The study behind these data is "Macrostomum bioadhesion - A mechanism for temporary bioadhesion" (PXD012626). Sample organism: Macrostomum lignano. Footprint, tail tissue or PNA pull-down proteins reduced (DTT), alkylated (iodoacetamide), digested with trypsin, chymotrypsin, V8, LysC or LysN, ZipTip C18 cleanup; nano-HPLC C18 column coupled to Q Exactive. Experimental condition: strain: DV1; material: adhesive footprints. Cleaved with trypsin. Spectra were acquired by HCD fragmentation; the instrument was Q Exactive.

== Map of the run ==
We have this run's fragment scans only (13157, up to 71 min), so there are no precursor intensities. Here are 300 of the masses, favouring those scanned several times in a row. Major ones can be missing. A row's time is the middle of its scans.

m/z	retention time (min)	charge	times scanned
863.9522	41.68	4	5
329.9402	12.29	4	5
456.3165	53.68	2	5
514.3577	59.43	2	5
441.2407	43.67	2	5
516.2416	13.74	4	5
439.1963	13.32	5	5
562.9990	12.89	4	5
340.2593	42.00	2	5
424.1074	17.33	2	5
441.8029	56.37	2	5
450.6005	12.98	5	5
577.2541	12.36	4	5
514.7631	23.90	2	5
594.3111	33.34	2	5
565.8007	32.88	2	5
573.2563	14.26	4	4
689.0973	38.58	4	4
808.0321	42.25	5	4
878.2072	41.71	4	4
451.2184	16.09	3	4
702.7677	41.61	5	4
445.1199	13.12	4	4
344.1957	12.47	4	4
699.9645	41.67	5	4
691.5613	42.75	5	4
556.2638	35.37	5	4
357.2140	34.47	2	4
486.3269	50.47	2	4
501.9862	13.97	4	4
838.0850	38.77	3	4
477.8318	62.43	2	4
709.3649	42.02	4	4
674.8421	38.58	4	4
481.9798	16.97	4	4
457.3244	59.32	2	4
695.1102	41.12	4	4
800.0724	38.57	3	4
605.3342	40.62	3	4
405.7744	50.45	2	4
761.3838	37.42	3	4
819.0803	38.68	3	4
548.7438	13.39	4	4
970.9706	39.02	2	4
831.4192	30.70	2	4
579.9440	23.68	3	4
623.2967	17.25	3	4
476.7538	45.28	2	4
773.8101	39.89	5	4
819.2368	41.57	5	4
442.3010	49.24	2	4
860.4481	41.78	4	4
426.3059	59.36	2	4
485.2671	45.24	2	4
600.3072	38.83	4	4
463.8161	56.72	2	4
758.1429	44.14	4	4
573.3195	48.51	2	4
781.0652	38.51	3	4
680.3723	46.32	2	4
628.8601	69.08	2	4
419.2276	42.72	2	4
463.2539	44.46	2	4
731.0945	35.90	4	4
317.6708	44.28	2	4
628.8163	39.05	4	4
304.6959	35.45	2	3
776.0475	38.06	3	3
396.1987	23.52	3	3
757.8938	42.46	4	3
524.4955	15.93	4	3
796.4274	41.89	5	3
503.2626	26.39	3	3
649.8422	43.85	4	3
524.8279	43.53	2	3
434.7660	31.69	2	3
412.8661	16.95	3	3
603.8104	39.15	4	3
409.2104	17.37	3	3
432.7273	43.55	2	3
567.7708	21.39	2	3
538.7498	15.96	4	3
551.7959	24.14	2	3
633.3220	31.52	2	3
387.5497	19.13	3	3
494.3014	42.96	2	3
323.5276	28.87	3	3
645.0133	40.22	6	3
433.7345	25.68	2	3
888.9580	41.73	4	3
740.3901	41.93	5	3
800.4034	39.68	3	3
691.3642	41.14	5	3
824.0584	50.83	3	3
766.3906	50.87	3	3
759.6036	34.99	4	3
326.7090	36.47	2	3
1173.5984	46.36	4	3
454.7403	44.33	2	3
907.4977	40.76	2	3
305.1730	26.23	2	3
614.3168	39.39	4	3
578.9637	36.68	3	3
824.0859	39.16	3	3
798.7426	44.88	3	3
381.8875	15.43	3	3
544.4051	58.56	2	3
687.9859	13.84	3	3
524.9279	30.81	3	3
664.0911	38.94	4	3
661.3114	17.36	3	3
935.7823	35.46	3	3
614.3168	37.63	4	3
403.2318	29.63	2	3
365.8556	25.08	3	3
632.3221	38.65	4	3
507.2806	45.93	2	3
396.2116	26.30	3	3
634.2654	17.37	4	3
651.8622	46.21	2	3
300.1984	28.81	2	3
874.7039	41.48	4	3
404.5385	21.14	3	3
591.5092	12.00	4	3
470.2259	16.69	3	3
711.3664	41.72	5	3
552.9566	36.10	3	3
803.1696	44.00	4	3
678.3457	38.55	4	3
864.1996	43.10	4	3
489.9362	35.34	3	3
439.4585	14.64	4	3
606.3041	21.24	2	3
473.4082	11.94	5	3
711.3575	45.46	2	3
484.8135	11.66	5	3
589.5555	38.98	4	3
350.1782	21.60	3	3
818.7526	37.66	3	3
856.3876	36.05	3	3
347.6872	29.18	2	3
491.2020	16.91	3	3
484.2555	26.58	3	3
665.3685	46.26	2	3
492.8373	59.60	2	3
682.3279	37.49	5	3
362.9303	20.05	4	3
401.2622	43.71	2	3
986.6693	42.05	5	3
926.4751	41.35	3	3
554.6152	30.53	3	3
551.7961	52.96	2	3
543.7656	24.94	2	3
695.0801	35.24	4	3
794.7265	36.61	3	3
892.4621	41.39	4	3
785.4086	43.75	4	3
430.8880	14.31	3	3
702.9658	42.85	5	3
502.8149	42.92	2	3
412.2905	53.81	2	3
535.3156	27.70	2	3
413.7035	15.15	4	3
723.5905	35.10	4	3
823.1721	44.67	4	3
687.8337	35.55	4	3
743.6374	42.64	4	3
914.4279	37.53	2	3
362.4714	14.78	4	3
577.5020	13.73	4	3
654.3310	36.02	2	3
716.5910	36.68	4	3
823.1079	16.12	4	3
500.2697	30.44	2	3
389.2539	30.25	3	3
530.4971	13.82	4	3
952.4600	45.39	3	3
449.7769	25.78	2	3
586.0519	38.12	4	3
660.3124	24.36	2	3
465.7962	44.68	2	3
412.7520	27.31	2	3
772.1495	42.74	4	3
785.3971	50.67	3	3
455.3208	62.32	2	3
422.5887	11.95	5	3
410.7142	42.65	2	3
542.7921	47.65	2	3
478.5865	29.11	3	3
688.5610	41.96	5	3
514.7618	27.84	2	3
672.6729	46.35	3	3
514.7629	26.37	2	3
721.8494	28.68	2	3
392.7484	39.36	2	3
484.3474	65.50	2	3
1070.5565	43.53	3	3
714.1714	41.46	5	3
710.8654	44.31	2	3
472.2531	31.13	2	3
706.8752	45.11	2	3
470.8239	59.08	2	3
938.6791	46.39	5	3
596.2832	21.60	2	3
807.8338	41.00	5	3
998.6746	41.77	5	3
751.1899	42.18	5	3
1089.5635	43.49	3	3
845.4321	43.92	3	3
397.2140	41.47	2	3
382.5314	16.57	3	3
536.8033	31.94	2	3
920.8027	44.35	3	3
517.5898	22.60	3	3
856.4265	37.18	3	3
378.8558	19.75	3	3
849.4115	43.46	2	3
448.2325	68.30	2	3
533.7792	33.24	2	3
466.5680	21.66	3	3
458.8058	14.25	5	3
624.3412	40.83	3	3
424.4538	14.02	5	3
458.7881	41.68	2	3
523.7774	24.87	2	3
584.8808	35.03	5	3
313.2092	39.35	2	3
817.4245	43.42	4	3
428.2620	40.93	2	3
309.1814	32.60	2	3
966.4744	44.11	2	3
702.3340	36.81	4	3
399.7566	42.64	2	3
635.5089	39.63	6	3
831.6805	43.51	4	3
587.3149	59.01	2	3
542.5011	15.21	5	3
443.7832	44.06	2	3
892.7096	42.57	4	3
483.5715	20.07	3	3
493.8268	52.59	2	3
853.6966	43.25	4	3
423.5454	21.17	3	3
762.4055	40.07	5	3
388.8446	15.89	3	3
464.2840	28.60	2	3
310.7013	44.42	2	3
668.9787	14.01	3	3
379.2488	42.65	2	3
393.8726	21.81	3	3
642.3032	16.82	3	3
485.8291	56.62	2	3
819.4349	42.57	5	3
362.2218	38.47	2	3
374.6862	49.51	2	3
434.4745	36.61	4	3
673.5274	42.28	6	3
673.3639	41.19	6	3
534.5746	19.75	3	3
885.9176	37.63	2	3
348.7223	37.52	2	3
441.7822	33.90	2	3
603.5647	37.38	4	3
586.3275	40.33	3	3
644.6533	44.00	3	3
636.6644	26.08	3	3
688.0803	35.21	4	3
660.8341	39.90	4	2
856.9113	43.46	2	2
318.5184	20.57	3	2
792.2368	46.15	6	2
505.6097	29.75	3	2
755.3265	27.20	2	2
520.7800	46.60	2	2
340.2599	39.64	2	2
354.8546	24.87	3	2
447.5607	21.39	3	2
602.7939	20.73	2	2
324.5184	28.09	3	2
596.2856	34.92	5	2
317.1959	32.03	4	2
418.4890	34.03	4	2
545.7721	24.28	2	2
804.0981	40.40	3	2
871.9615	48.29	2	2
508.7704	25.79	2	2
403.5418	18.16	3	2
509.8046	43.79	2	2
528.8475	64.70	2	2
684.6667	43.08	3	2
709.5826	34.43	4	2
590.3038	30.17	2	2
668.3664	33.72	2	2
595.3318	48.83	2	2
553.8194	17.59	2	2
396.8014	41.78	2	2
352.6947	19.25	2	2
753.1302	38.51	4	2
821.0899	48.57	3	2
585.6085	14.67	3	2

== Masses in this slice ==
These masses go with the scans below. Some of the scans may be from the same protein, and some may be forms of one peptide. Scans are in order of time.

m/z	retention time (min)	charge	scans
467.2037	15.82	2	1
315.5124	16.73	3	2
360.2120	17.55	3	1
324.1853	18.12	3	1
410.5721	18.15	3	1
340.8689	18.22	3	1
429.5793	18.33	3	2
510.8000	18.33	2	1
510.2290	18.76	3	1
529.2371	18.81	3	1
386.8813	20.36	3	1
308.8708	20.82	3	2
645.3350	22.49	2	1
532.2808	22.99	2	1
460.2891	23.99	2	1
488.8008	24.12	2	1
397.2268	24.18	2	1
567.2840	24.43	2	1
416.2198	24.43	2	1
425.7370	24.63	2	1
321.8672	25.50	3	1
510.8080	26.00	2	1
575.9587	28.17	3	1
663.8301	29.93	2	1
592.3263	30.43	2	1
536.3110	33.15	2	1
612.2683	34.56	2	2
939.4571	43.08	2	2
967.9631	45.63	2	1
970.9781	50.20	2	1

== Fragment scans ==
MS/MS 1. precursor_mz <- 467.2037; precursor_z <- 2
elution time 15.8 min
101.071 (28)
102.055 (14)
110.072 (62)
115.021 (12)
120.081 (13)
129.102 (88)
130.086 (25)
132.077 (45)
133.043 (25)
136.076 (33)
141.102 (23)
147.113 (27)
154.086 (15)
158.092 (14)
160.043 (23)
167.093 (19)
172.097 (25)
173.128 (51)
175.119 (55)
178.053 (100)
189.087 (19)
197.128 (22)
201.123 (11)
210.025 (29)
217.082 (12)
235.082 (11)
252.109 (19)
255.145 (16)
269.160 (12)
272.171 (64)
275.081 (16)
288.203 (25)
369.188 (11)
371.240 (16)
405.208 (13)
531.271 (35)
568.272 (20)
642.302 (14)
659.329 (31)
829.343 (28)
Ion assignments: 101.07: Imm-Q, 133.04: Imm-C(cam), 158.09: y1-NH3, 175.12: y1, 255.15: y2-NH3, 272.17: y2, 275.08: b2, 371.24: y3, 531.27: y4, 642.30: y5-NH3, 659.33: y5
Sequences that fit:
1. NC(cam)QC(cam)VPR: 0.99
Source protein: a variant or close relative of VWFA domain-containing protein (A0A1I8G8D6)

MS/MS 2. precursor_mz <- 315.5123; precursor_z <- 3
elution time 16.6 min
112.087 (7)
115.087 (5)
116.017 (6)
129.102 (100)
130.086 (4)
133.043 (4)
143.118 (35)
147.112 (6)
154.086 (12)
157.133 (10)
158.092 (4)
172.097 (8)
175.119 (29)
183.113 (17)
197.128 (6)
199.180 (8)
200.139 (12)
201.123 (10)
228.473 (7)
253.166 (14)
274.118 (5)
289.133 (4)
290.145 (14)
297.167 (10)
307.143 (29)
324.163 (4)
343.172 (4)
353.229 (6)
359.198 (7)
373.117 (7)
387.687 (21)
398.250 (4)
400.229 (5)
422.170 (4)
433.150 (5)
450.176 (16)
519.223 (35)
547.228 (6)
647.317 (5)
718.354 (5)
Ion assignments: 129.10: y1-H2O, 130.09: y1-NH3, 133.04: Imm-C(cam), 147.11: y1, 199.18: a2, 289.13: y2-H2O, 307.14: y2, 324.16: y5(2+), 422.17: y3, 519.22: y4, 647.32: y5, 718.35: y6
Sequences that fit:
1. ILAKPDC(cam)K: 0.99
Source protein: a variant or close relative of VWFA domain-containing protein (A0A1I8G8D6)

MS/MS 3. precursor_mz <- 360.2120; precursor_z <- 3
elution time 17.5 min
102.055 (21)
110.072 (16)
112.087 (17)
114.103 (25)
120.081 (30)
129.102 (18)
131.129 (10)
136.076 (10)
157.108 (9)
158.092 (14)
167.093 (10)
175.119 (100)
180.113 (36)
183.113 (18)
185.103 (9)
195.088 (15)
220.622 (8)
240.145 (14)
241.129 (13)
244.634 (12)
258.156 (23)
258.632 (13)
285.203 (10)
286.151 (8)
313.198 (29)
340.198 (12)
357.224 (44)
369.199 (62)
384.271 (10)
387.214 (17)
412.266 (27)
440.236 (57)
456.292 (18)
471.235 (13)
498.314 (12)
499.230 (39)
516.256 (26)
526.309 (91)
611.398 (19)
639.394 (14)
Ion assignments: 110.07: Imm-H, 112.09: Imm-R-NH3, 157.11: y1-H2O, 158.09: y1-NH3, 175.12: y1, 220.62: y3(2+), 440.24: y3, 498.31: a4, 526.31: b4, 611.40: a5, 639.39: b5
Sequences that fit:
1. QRQLLQHR: 0.75
2. something unlisted: 0.25
Source protein: G_PROTEIN_RECEP_F1_2 domain-containing protein (A0A1I8FSG9), if the peptide is right

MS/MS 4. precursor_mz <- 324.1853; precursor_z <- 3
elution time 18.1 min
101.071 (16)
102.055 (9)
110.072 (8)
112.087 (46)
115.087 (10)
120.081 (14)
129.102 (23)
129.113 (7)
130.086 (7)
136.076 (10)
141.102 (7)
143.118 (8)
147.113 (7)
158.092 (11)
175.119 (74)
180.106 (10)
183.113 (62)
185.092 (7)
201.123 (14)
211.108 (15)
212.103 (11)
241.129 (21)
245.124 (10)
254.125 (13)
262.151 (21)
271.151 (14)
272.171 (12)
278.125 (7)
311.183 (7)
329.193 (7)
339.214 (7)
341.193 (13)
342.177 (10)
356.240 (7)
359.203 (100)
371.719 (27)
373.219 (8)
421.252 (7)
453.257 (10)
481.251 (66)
Ion assignments: 102.06: a1, 112.09: Imm-R-NH3, 129.11: Imm-R, 158.09: y1-NH3, 175.12: y1, 180.11: y3(2+), 185.09: internal PS, 201.12: a2, 211.11: b2-H2O, 241.13: b4-H2O(2+), 245.12: y2-NH3, 262.15: y2, 271.15: internal NR, 341.19: y3-H2O, 342.18: y3-NH3, 359.20: y3, 371.72: y6(2+), 421.25: y7(2+), 481.25: b4-H2O
Sequences that fit:
1. EVNRIPSR: 0.99
Source protein: a variant or close relative of VWFA domain-containing protein (A0A1I8G8D6)

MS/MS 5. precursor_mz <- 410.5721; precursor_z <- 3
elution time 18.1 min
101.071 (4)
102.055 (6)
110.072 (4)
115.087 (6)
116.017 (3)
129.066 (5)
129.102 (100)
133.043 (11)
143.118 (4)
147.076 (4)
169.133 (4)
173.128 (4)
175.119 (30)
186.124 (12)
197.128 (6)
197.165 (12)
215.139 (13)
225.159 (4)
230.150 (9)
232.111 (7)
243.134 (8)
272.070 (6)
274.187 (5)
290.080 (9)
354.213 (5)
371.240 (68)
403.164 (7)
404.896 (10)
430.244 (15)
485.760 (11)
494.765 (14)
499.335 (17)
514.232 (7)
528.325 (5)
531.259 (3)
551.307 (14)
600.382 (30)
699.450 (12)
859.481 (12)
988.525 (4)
Ion assignments: 102.06: Imm-E, 133.04: Imm-C(cam), 169.13: internal PV-CO, 175.12: y1, 186.12: y3(2+), 197.13: internal PV, 215.14: internal IE-CO, 225.16: b2-NH3, 230.15: internal TK, 243.13: internal IE, 272.07: internal EC(cam)-H2O, 274.19: y2, 290.08: internal EC(cam), 354.21: y3-NH3, 371.24: y3, 403.16: internal IEC(cam), 404.90: parent-NH3(3+), 485.76: y8-H2O(2+), 494.77: y8(2+), 499.34: y4, 514.23: b4-NH3, 531.26: b4, 551.31: y9(2+), 600.38: y5, 699.45: y6, 988.53: y8
Sequences that fit:
1. KIEC(cam)VTKPVR: 0.99
Source protein: VWFA domain-containing protein (A0A1I8G8D6)

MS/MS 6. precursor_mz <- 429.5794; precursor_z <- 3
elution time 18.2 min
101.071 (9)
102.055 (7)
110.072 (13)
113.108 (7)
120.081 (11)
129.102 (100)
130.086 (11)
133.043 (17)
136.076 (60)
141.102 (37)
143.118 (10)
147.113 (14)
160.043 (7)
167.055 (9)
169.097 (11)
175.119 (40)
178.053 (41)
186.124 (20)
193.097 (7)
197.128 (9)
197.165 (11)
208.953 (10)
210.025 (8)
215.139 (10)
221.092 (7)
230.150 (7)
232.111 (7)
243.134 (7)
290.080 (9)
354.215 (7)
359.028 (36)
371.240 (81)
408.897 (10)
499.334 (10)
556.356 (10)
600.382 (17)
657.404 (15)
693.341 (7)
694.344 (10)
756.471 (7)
Against scan 5, this peptide measures about 57.02 Da heavier. Recurring here: that scan's y1, y3 and y3(2+). Moved by the same mass: that scan's y4 to 556.36, y5 to 657.40, y6 to 756.47.
Ion assignments: 102.06: Imm-E, 133.04: Imm-C(cam), 175.12: y1, 186.12: y3(2+), 354.22: y3-NH3, 371.24: y3, 556.36: y4, 657.40: y5, 756.47: y6
Sequences that fit:
1. KIEC(cam)VTK(cam)PVR: 0.60
2. something unlisted: 0.40
Source protein: VWFA domain-containing protein (A0A1I8G8D6), if the peptide is right

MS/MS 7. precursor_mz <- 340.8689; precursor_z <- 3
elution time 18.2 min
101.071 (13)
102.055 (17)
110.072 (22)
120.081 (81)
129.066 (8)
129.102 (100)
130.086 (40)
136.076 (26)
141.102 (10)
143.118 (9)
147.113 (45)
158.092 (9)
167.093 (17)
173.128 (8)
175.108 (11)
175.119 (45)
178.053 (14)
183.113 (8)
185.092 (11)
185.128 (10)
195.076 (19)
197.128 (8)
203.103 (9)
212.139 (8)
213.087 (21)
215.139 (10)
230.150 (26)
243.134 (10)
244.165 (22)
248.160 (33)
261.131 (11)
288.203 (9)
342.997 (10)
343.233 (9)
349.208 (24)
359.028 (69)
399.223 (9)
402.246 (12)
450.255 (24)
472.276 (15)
Ion assignments: 102.06: Imm-E, 129.10: y1-H2O, 130.09: y1-NH3, 147.11: y1, 175.11: y3(2+), 212.14: b2-H2O, 230.15: b2, 248.16: y2, 343.23: b3, 349.21: y3, 450.26: y4, 472.28: b4
Sequences that fit:
1. TKIEVTTTK: 0.99
Source protein: VWFA domain-containing protein (A0A1I8G8D6)

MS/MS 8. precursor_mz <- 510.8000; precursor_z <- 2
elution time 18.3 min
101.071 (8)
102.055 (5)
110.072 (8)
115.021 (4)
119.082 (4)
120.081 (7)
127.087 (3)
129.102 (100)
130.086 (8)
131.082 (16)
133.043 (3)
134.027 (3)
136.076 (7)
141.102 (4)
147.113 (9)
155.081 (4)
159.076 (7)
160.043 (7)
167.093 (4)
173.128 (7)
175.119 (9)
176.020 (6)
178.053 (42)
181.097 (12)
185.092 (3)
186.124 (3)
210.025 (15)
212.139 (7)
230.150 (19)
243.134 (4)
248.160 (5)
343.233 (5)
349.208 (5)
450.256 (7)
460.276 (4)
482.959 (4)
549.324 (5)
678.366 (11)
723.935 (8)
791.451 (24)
Same neutral mass as scan 7, at another charge and at about the same time. Shared peaks include that scan's b2, b3, y1, y2, y3 and y4.
Ion assignments: 102.06: Imm-E, 129.10: y1-H2O, 130.09: y1-NH3, 147.11: y1, 212.14: b2-H2O, 230.15: b2, 248.16: y2, 343.23: b3, 349.21: y3, 450.26: y4, 460.28: y8(2+), 549.32: y5, 678.37: y6, 791.45: y7
Sequences that fit:
1. TKIEVTTTK: 0.99
Source protein: VWFA domain-containing protein (A0A1I8G8D6)

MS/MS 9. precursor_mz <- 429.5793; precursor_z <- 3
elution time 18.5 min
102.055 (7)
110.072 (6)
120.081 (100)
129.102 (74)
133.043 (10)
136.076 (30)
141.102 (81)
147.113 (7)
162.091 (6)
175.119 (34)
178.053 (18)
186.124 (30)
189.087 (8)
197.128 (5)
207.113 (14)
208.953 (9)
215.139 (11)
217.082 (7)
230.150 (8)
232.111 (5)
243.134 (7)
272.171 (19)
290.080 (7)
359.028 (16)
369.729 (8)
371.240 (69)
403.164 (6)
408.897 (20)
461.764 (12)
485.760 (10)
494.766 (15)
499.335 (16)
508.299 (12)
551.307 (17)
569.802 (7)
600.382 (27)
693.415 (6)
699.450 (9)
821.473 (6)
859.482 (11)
Compared with scan 5, this peptide measures about 57.02 Da heavier. The peaks in common include scan 5's y1, y3, y4, y5, y6, y8(2+) and y9(2+).
Ion assignments: 102.06: Imm-E, 133.04: Imm-C(cam), 141.10: b2-H2O(2+), 175.12: y1, 186.12: b1, 197.13: internal PV, 215.14: internal IE-CO, 230.15: internal TK, 243.13: internal IE, 290.08: internal EC(cam), 371.24: y3, 403.16: internal IEC(cam), 485.76: y8-H2O(2+), 494.77: y8(2+), 499.34: y4, 551.31: y9(2+), 600.38: y5, 699.45: y6, 859.48: y7
Sequences that fit:
1. (cam)-KIEC(cam)VTKPVR: 0.60
2. K(cam)IEC(cam)VTKPVR: 0.25
3. something unlisted: 0.15
Source protein: VWFA domain-containing protein (A0A1I8G8D6)

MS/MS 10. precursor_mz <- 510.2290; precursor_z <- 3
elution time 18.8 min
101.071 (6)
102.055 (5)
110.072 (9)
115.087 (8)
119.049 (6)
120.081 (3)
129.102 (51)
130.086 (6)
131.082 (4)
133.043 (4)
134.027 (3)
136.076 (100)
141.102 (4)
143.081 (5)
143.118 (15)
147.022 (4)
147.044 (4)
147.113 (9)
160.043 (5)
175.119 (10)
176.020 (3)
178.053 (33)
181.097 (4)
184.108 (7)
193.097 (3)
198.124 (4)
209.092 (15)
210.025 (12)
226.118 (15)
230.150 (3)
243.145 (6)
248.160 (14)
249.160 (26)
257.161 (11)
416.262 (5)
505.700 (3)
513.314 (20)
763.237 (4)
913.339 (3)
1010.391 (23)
Ion assignments: 102.06: Imm-E, 129.10: y1-H2O, 130.09: y1-NH3, 133.04: Imm-C(cam), 136.08: Imm-Y, 147.11: y1, 230.15: y2-H2O, 248.16: y2, 249.16: a2, 505.70: y8(2+), 763.24: internal PTC(cam)EC(cam)D, 913.34: y7, 1010.39: y8
Sequences that fit:
1. YLNKPTC(cam)EC(cam)DTK: 0.90
Source protein: VWFA domain-containing protein (A0A1I8G8D6)

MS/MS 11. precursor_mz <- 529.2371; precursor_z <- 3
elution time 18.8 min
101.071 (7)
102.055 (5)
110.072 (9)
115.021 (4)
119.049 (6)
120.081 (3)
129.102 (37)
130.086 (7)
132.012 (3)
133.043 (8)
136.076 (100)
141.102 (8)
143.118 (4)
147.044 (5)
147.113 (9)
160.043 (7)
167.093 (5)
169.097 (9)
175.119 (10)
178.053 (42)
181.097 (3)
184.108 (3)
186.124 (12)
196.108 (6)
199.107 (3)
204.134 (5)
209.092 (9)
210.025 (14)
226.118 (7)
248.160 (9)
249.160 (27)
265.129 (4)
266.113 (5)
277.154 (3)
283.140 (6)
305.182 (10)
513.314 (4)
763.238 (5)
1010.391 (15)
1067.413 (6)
Ion assignments: 102.06: Imm-E, 129.10: y1-H2O, 130.09: y1-NH3, 133.04: Imm-C(cam), 136.08: Imm-Y, 147.11: y1, 248.16: y2, 763.24: internal PTC(cam)EC(cam)D, 1010.39: y8
Sequences that fit:
1. (cam)-YLNKPTC(cam)EC(cam)DTK: 0.20
2. YLNK(cam)PTC(cam)EC(cam)DTK: 0.15
3. something unlisted: 0.65
Source protein: VWFA domain-containing protein (A0A1I8G8D6), if the peptide is right

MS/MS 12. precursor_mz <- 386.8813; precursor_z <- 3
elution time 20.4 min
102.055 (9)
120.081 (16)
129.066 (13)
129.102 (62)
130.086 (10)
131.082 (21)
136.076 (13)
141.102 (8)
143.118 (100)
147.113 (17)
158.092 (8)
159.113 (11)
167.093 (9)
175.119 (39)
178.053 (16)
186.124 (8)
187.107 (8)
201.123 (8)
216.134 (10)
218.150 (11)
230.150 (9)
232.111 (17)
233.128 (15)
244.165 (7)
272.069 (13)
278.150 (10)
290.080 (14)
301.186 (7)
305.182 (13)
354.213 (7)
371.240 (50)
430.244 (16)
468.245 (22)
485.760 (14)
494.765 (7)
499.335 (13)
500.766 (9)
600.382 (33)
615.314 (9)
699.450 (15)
Compared with scan 5, this peptide measures about 71.07 Da lighter. The peaks in common include scan 5's y1, y3, y3(2+), y4, y5, y6 and y8(2+).
Ion assignments: 102.06: Imm-E, 143.12: a1, 158.09: y1-NH3, 175.12: y1, 186.12: y3(2+), 201.12: internal VT, 230.15: internal TK, 272.07: internal EC(cam)-H2O, 290.08: internal EC(cam), 354.21: y3-NH3, 371.24: y3, 430.24: y7(2+), 485.76: y8-H2O(2+), 494.77: y8(2+), 499.34: y4, 600.38: y5, 699.45: y6
Sequences that fit:
1. (cam)-IEC(cam)VTKPVR: 0.90
Source protein: VWFA domain-containing protein (A0A1I8G8D6)

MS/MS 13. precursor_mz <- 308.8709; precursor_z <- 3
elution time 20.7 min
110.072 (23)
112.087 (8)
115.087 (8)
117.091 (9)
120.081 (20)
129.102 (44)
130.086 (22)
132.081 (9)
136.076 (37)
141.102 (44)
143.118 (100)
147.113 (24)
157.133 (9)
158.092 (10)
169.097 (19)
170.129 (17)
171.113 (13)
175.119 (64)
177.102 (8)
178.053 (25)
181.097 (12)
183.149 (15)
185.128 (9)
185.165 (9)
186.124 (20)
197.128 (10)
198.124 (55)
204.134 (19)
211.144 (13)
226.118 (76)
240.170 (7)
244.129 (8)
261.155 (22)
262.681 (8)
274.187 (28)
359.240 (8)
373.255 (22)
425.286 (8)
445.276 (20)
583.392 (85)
Ion assignments: 112.09: Imm-R-NH3, 129.10: a1, 158.09: y1-NH3, 175.12: y1, 186.12: a2, 274.19: y2, 373.26: y3, 583.39: y5
Sequences that fit:
1. (cam)-VGKPLVVR: 0.50
2. VGK(cam)PLVVR: 0.15
3. something unlisted: 0.35
Source protein: a variant or close relative of VWFA domain-containing protein (A0A1I8G8D6), if the peptide is right

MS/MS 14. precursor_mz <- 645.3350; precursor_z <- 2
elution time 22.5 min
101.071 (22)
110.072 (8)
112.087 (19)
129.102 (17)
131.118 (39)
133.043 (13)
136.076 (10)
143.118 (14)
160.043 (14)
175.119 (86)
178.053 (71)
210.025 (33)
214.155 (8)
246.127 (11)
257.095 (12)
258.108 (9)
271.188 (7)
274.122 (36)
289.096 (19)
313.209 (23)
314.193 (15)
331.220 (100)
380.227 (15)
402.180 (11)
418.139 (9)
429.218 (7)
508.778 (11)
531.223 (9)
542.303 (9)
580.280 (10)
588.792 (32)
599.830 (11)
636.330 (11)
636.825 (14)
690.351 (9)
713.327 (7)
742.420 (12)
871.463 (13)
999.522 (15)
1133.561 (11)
Ion assignments: 101.07: Imm-Q, 112.09: Imm-R-NH3, 133.04: Imm-C(cam), 175.12: y1, 246.13: a2, 258.11: internal QE, 274.12: b2, 289.10: internal C(cam)Q, 313.21: y2-H2O, 314.19: y2-NH3, 331.22: y2, 380.23: y6(2+), 402.18: b3, 418.14: internal C(cam)QE, 429.22: y3-NH3, 508.78: y8(2+), 531.22: b4, 542.30: y4-NH3, 580.28: y9-NH3(2+), 588.79: y9(2+), 636.33: parent-H2O(2+), 636.83: parent-NH3(2+), 713.33: b6-H2O, 742.42: y6-NH3, 871.46: y7-NH3, 999.52: y8-NH3
Sequences that fit:
1. IC(cam)QETVIDRR: 0.99
Source protein: VWFA domain-containing protein (A0A1I8G8D6)

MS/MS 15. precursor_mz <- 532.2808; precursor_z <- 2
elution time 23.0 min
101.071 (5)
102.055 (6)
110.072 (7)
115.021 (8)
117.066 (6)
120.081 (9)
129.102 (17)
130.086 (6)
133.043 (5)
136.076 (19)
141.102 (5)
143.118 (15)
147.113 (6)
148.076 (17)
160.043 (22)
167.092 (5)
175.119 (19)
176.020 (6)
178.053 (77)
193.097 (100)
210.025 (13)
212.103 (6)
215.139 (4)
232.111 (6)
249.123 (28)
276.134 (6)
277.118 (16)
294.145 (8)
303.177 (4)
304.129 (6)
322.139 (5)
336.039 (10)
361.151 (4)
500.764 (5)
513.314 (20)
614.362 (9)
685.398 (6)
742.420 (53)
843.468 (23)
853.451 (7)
Ion assignments: 136.08: Imm-Y, 175.12: y1, 193.10: a1, 294.15: a2, 303.18: y3, 304.13: b2-H2O, 322.14: b2, 361.15: b3-H2O, 513.31: y5, 614.36: y6, 685.40: y7, 742.42: y8, 843.47: y9
Sequences that fit:
1. (cam)-YTGATPIAGR: 0.85
2. something unlisted: 0.15
Source protein: 40S ribosomal protein SA (BOX15_Mlig029035g3, A0A267G4W3)

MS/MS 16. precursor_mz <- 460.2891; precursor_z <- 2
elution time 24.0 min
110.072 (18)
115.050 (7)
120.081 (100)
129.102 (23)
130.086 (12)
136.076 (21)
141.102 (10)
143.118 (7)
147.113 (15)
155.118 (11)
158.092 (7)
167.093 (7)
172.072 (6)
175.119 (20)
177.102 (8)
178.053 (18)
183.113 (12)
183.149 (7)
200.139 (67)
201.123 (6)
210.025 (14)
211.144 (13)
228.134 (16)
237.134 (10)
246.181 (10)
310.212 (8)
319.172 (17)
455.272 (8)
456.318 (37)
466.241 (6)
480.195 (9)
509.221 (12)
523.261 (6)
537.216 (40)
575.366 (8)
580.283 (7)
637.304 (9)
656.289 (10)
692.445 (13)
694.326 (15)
Ion assignments: 110.07: Imm-H, 129.10: y1-H2O, 130.09: y1-NH3, 147.11: y1, 200.14: a2, 228.13: b2, 246.18: y2, 310.21: internal PLV, 456.32: y4, 692.45: y6
Sequences that fit:
1. NIVHPLVK: 0.99
Source protein: VWFA domain-containing protein (A0A1I8G8D6)

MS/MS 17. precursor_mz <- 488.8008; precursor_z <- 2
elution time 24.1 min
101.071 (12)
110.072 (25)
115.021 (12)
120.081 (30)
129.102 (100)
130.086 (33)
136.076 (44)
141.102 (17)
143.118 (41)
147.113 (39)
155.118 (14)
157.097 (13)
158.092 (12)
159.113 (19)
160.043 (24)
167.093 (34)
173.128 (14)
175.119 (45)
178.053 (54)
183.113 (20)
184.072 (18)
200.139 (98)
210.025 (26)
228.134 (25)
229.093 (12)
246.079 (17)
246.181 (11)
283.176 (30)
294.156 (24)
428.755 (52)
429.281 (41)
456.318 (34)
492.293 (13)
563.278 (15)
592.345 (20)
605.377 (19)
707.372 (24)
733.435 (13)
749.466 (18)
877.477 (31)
Compared with scan 16, the neutral mass is about 57.02 Da heavier. Shared peaks include scan 16's b2, y1, y2 and y4. Moved by the same mass: scan 16's y6 to 749.47.
Ion assignments: 110.07: Imm-H, 129.10: y1-H2O, 130.09: y1-NH3, 147.11: y1, 200.14: a2, 228.13: b2, 246.18: y2, 456.32: y4, 749.47: y6
Sequences that fit:
1. NIVH(cam)PLVK: 0.70
2. something unlisted: 0.30
Source protein: VWFA domain-containing protein (A0A1I8G8D6), if the peptide is right

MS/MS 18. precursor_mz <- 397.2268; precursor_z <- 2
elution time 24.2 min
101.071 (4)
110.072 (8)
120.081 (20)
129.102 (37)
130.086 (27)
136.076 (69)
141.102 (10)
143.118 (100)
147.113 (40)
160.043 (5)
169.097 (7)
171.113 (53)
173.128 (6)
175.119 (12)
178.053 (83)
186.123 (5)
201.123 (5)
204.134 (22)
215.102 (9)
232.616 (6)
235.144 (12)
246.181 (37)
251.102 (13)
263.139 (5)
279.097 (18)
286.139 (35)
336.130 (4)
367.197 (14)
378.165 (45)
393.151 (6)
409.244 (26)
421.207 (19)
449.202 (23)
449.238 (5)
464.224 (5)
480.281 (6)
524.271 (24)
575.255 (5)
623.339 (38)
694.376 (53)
Ion assignments: 129.10: y1-H2O, 130.09: y1-NH3, 136.08: Imm-Y, 143.12: a2, 147.11: y1, 171.11: b2, 215.10: internal VD, 235.14: internal YV-CO, 246.18: y2, 251.10: internal DY-CO, 263.14: internal YV, 279.10: internal DY, 286.14: internal AVD, 367.20: b4-H2O, 378.17: internal VDY, 409.24: y3, 449.20: internal AVDY, 524.27: y4, 623.34: y5, 694.38: y6
Sequences that fit:
1. VAVDYVK: 0.99
Source protein: a variant or close relative of VWFA domain-containing protein (A0A1I8G8D6)

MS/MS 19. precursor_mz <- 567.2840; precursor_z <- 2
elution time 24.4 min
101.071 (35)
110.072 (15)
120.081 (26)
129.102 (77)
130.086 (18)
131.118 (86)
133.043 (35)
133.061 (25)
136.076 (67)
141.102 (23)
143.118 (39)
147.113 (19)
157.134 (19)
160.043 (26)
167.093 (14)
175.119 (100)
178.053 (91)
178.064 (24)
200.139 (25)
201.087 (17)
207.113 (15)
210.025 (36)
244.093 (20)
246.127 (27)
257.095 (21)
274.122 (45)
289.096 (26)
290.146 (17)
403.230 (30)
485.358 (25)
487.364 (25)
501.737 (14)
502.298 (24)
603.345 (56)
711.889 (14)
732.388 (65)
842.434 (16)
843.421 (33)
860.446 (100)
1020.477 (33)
Ion assignments: 101.07: Imm-Q, 133.04: Imm-C(cam), 175.12: y1, 246.13: a2, 274.12: b2, 290.15: y2, 403.23: y3, 501.74: y8-H2O(2+), 502.30: y4, 603.35: y5, 732.39: y6, 842.43: y7-H2O, 843.42: y7-NH3, 860.45: y7, 1020.48: y8
Sequences that fit:
1. IC(cam)QETVIDR: 0.99
Source protein: VWFA domain-containing protein (A0A1I8G8D6)

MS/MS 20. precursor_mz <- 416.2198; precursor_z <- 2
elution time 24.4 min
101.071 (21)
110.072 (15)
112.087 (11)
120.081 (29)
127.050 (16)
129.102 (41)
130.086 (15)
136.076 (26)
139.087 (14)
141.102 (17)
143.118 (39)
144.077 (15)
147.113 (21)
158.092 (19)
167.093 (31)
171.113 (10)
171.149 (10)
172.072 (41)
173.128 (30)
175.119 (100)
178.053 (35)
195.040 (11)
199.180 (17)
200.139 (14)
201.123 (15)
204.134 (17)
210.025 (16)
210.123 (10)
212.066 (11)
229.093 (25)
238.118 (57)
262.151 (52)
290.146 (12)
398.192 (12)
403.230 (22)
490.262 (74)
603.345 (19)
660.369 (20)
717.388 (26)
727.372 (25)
Ion assignments: 112.09: Imm-R-NH3, 144.08: a2, 158.09: y1-NH3, 172.07: b2, 175.12: y1, 212.07: b3-NH3, 229.09: b3, 290.15: y2, 403.23: y3, 490.26: y4, 603.35: y5, 660.37: y6, 717.39: y7
Sequences that fit:
1. NGGLSLDR: 0.99
Source protein: a variant or close relative of VWFA domain-containing protein (A0A1I8G8D6)

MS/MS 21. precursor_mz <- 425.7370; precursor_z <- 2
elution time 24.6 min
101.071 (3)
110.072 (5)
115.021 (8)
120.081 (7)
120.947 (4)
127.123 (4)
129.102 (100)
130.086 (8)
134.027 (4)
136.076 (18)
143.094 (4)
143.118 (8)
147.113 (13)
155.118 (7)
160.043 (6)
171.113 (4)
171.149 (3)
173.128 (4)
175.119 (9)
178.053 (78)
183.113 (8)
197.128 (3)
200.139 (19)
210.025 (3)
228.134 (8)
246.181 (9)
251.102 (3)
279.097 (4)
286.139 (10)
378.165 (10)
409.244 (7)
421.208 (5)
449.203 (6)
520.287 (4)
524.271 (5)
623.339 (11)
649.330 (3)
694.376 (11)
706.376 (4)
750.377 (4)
Compared with scan 18, the neutral mass is about 57.02 Da heavier. The peaks in common include scan 18's y1, y2, y3, y4, y5 and y6. Moved by the same mass: that scan's b2 to 228.13.
Ion assignments: 129.10: a1, 130.09: y1-NH3, 136.08: Imm-Y, 143.12: internal AV-CO, 147.11: y1, 171.11: internal AV, 200.14: a2, 228.13: b2, 246.18: y2, 251.10: internal DY-CO, 279.10: internal DY, 286.14: internal AVD, 378.17: internal VDY, 409.24: y3, 449.20: internal AVDY, 524.27: y4, 623.34: y5, 694.38: y6
Sequences that fit:
1. (cam)-VAVDYVK: 0.90
Source protein: a variant or close relative of VWFA domain-containing protein (A0A1I8G8D6)

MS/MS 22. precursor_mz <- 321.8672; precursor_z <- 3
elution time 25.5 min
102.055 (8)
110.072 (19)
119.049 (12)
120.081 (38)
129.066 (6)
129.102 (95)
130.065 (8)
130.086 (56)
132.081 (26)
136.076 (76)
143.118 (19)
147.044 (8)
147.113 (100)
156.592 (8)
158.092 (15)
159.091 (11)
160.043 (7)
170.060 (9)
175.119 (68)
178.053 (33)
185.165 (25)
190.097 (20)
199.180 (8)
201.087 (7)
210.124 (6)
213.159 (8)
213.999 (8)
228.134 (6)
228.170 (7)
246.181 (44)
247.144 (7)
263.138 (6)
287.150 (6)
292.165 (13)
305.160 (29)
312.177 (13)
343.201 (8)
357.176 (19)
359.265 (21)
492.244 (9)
Ion assignments: 102.06: Imm-E, 129.10: y1-H2O, 130.09: y1-NH3, 136.08: Imm-Y, 147.11: y1, 228.17: y2-H2O, 246.18: y2, 292.17: b2, 359.27: y3, 492.24: b4
Sequences that fit:
1. YKAEILVK: 0.99
Source protein: a variant or close relative of VWFA domain-containing protein (A0A1I8G8D6)

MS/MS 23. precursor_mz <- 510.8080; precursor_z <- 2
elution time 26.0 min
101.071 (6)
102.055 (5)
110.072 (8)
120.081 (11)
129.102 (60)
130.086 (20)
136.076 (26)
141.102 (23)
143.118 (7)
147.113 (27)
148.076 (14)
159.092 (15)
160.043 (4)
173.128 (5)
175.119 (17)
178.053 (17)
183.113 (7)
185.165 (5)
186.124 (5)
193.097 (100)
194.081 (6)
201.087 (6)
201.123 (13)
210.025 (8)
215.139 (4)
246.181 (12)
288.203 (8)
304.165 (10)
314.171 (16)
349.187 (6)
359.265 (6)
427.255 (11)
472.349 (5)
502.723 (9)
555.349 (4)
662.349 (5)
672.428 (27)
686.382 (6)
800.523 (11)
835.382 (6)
Against scan 22, this peptide measures about 57.02 Da heavier. Shared peaks include that scan's y1, y2 and y3. Moved by the same mass: that scan's b2 to 349.19.
Ion assignments: 102.06: Imm-E, 129.10: y1-H2O, 130.09: y1-NH3, 136.08: Imm-Y, 147.11: y1, 193.10: a1, 201.09: internal AE, 246.18: y2, 314.17: internal AEI, 349.19: b2, 359.27: y3, 427.26: internal AEIL, 472.35: y4, 662.35: b5, 672.43: y6, 800.52: y7
Sequences that fit:
1. (cam)-YKAEILVK: 0.85
2. something unlisted: 0.15
Source protein: a variant or close relative of VWFA domain-containing protein (A0A1I8G8D6)

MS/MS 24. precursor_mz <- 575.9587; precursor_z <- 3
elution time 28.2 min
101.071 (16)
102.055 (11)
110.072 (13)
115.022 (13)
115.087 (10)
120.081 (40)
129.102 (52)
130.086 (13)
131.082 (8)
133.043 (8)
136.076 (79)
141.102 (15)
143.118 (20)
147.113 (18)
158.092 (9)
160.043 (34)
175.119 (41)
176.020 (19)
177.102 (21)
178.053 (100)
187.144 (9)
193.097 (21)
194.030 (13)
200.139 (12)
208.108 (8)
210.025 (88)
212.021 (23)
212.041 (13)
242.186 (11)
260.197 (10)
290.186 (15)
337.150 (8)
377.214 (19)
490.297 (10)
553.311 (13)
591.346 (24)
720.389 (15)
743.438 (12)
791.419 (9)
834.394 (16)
Ion assignments: 102.06: Imm-E, 129.10: a1, 136.08: Imm-Y, 158.09: y1-NH3, 175.12: y1, 377.21: y3, 490.30: y4, 591.35: y5, 720.39: y6
Sequences that fit:
1. (cam)-VDKESGIGYETITTR: 0.25
2. something unlisted: 0.75
Source protein: VWFA domain-containing protein (A0A1I8G8D6), if the peptide is right

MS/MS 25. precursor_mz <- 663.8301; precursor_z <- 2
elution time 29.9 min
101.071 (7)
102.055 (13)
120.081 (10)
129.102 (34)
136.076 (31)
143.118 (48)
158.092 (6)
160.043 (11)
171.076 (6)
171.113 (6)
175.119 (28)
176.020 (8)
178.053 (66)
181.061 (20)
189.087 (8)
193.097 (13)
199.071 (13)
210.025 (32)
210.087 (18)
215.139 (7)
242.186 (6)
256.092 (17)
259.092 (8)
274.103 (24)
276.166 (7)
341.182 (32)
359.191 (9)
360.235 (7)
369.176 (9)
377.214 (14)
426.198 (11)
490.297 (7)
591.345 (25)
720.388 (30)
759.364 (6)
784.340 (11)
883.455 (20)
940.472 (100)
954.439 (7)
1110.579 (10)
Ion assignments: 102.06: a1, 136.08: Imm-Y, 143.12: internal GI-CO, 158.09: y1-NH3, 171.11: internal GI, 175.12: y1, 189.09: a2, 199.07: b2-H2O, 215.14: internal TI, 256.09: b3-H2O, 274.10: b3, 276.17: y2, 369.18: b4-H2O, 377.21: y3, 426.20: b5-H2O, 490.30: y4, 591.35: y5, 720.39: y6, 883.46: y7, 940.47: y8, 1110.58: y10
Sequences that fit:
1. ESGIGYETITTR: 0.99
Source protein: VWFA domain-containing protein (A0A1I8G8D6)

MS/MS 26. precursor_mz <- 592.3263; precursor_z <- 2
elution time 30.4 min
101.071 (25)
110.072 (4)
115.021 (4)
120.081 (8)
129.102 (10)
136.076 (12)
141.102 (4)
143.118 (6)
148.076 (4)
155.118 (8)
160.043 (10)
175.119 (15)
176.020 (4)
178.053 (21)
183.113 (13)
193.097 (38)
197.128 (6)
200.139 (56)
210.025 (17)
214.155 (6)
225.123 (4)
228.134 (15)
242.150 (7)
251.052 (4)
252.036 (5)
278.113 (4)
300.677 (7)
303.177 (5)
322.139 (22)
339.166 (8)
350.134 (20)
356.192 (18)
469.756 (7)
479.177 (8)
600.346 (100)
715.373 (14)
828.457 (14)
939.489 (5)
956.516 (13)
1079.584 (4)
Ion assignments: -
Sequences that fit: none found

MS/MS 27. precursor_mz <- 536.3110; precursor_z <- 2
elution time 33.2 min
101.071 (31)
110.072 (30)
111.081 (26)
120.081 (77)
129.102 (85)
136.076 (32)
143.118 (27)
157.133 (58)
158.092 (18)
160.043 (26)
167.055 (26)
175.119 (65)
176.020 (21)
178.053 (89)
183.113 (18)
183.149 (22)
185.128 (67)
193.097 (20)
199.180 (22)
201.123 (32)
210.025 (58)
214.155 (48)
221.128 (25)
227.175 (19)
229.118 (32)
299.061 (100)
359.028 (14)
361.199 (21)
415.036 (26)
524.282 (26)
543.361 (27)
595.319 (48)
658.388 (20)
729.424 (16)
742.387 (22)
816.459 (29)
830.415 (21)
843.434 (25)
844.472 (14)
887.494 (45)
Ion assignments: 157.13: a2, 158.09: y1-NH3, 175.12: y1, 185.13: b2, 543.36: y5, 658.39: y6, 729.42: y7, 816.46: y8, 887.49: y9
Sequences that fit:
1. LAASADLAALR: 0.98
Source protein: PH domain-containing protein (A0A1I8GVP5)

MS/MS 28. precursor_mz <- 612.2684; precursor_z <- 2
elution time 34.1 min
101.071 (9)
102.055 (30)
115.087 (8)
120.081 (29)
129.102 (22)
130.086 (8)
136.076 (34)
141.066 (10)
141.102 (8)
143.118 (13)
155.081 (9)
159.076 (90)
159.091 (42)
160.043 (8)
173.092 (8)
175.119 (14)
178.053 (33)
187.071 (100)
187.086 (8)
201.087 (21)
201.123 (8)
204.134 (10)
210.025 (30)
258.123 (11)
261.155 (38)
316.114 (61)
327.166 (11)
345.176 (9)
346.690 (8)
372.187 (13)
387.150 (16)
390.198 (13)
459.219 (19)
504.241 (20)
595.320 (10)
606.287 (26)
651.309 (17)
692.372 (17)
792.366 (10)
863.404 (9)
Ion assignments: 101.07: Imm-Q, 102.06: Imm-E, 141.07: b2-H2O, 159.08: b2, 159.09: Imm-W, 175.12: y1, 606.29: y5, 863.40: y7
Sequences that fit:
1. GTSDWAESSQR: 0.35
2. EGEAAGGD(cam)ASFR: 0.10
3. something unlisted: 0.55

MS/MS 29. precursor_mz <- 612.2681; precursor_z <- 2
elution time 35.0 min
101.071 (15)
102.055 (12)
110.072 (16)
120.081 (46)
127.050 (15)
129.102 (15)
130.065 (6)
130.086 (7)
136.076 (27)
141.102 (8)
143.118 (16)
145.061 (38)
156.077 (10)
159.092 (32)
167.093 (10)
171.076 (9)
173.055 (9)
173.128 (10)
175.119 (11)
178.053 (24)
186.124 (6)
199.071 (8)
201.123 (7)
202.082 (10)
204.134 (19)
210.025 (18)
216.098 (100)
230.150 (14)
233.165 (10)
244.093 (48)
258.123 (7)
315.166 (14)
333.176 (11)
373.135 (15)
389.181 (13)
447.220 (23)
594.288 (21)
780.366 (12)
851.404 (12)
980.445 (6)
Ion assignments: 102.06: Imm-E, 120.08: Imm-F, 175.12: y1, 216.10: a2, 244.09: b2, 373.14: b3, 780.37: y8, 851.40: y9, 980.45: y10
Sequences that fit:
1. (cam)-EGEAAGGDASFR: 0.40
2. something unlisted: 0.60
Source protein: ANK_REP_REGION domain-containing protein (A0A1I8JR76), if the peptide is right

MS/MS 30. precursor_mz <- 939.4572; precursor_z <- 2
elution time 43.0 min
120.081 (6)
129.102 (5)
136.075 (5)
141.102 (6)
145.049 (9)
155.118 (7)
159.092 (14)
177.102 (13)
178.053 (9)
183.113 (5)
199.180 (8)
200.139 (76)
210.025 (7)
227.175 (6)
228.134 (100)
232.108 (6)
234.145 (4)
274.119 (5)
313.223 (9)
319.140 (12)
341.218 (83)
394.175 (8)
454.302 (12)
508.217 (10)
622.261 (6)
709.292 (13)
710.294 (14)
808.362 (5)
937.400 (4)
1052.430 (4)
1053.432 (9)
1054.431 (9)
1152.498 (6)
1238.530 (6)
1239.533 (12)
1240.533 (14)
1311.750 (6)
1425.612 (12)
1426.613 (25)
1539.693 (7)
Ion assignments: 129.10: y1-H2O, 159.09: Imm-W, 199.18: internal IL-CO, 200.14: a2, 227.18: internal IL, 228.13: b2, 234.15: y2, 274.12: internal WS, 313.22: a3, 341.22: b3, 394.18: y3, 454.30: b4, 508.22: y4, 622.26: y5, 709.29: y6, 808.36: y7, 937.40: y8, 1052.43: y9, 1238.53: y11
Sequences that fit:
1. NILIWSVDEVSNNC(cam)SK: 0.99
Source protein: VWFA domain-containing protein (A0A1I8G8D6)

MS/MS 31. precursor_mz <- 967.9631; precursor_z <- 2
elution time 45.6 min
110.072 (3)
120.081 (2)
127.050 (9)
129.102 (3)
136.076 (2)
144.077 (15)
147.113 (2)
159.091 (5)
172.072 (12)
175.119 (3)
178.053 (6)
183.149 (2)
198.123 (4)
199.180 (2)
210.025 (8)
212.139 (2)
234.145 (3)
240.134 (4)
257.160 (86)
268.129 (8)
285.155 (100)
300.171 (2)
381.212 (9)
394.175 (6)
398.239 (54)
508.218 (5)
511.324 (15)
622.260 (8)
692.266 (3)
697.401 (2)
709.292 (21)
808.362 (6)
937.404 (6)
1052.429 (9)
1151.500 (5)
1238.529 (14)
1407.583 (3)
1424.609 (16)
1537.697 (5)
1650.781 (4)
Compared with scan 30, the neutral mass is about 57.01 Da heavier. The peaks in common include that scan's y3, y4, y5, y6, y7, y8, y9 and y11. Moved by the same mass: that scan's b3 to 398.24, b4 to 511.32.
Ion assignments: 129.10: y1-H2O, 144.08: a1, 147.11: y1, 159.09: Imm-W, 172.07: b1, 234.15: y2, 257.16: a2, 268.13: b2-NH3, 285.16: b2, 300.17: internal IW, 381.21: b3-NH3, 394.18: y3, 398.24: b3, 508.22: y4, 511.32: b4, 622.26: y5, 692.27: y6-NH3, 697.40: b5, 709.29: y6, 808.36: y7, 937.40: y8, 1052.43: y9, 1151.50: y10, 1238.53: y11, 1407.58: y12-NH3, 1424.61: y12, 1537.70: y13, 1650.78: y14
Sequences that fit:
1. (cam)-NILIWSVDEVSNNC(cam)SK: 0.85
2. something unlisted: 0.15
Source protein: VWFA domain-containing protein (A0A1I8G8D6)

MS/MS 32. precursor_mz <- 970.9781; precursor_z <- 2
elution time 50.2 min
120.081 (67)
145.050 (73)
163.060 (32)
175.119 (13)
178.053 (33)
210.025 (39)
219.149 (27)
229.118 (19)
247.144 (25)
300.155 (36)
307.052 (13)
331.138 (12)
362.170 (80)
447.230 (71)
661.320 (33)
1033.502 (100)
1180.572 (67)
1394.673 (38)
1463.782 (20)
Ion assignments: 120.08: Imm-F, 175.12: y1, 219.15: a2, 229.12: internal DL, 247.14: b2, 300.16: internal DLA, 362.17: b3, 447.23: y5, 661.32: b6, 1033.50: y10, 1180.57: y11, 1394.67: y13
Sequences that fit:
1. FVDLADVFPQFVDGGTGR as its M+1 isotope: 0.90
Source protein: EF-hand domain-containing protein (BOX15_Mlig033909g3, A0A267GEM4)

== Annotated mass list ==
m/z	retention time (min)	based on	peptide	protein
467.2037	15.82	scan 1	NC(cam)QC(cam)VPR	a variant or close relative of VWFA domain-containing protein (A0A1I8G8D6)
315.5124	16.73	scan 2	ILAKPDC(cam)K	a variant or close relative of VWFA domain-containing protein (A0A1I8G8D6)
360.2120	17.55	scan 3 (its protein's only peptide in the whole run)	QRQLLQHR (uncertain)	G_PROTEIN_RECEP_F1_2 domain-containing protein (A0A1I8FSG9), if the peptide is right (rests on one peptide)
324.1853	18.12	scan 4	EVNRIPSR	a variant or close relative of VWFA domain-containing protein (A0A1I8G8D6)
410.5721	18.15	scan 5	KIEC(cam)VTKPVR	VWFA domain-containing protein (A0A1I8G8D6)
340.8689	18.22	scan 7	TKIEVTTTK	VWFA domain-containing protein (A0A1I8G8D6)
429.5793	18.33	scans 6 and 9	KIEC(cam)VTK(cam)PVR (uncertain)	VWFA domain-containing protein (A0A1I8G8D6), if the peptide is right
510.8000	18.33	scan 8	TKIEVTTTK	VWFA domain-containing protein (A0A1I8G8D6)
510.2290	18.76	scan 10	YLNKPTC(cam)EC(cam)DTK	VWFA domain-containing protein (A0A1I8G8D6)
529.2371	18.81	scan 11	(cam)-YLNKPTC(cam)EC(cam)DTK (only a guess)	VWFA domain-containing protein (A0A1I8G8D6), if the peptide is right
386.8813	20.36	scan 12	(cam)-IEC(cam)VTKPVR	VWFA domain-containing protein (A0A1I8G8D6)
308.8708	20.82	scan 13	(cam)-VGKPLVVR (uncertain)	a variant or close relative of VWFA domain-containing protein (A0A1I8G8D6), if the peptide is right
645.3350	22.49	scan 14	IC(cam)QETVIDRR	VWFA domain-containing protein (A0A1I8G8D6)
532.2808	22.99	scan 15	(cam)-YTGATPIAGR	40S ribosomal protein SA (A0A267G4W3)
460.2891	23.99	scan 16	NIVHPLVK	VWFA domain-containing protein (A0A1I8G8D6)
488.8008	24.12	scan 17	NIVH(cam)PLVK (uncertain)	VWFA domain-containing protein (A0A1I8G8D6), if the peptide is right
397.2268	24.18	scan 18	VAVDYVK	a variant or close relative of VWFA domain-containing protein (A0A1I8G8D6)
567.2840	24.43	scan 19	IC(cam)QETVIDR	VWFA domain-containing protein (A0A1I8G8D6)
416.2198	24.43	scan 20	NGGLSLDR	a variant or close relative of VWFA domain-containing protein (A0A1I8G8D6)
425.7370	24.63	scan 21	(cam)-VAVDYVK	a variant or close relative of VWFA domain-containing protein (A0A1I8G8D6)
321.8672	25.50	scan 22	YKAEILVK	a variant or close relative of VWFA domain-containing protein (A0A1I8G8D6)
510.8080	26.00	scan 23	(cam)-YKAEILVK	a variant or close relative of VWFA domain-containing protein (A0A1I8G8D6)
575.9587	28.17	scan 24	(cam)-VDKESGIGYETITTR (only a guess)	VWFA domain-containing protein (A0A1I8G8D6), if the peptide is right
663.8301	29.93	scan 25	ESGIGYETITTR	VWFA domain-containing protein (A0A1I8G8D6)
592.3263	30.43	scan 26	unknown	-
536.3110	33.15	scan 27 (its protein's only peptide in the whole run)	LAASADLAALR	PH domain-containing protein (A0A1I8GVP5) (rests on one peptide)
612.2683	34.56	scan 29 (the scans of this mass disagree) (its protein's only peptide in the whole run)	(cam)-EGEAAGGDASFR (only a guess)	ANK_REP_REGION domain-containing protein (A0A1I8JR76), if the peptide is right (rests on one peptide)
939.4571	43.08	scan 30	NILIWSVDEVSNNC(cam)SK	VWFA domain-containing protein (A0A1I8G8D6)
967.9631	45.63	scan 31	(cam)-NILIWSVDEVSNNC(cam)SK	VWFA domain-containing protein (A0A1I8G8D6)
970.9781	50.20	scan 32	FVDLADVFPQFVDGGTGR as its M+1 isotope	EF-hand domain-containing protein (A0A267GEM4)

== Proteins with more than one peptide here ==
- Scans 1, 2, 4, 5, 7, 8, 9, 10, 12, 14, 16, 18, 19, 20, 21, 22, 23, 25, 30 and 31: 15 peptides of VWFA domain-containing protein (A0A1I8G8D6) or of its close relatives. Scans 6, 11, 13, 17 and 24 may belong here too.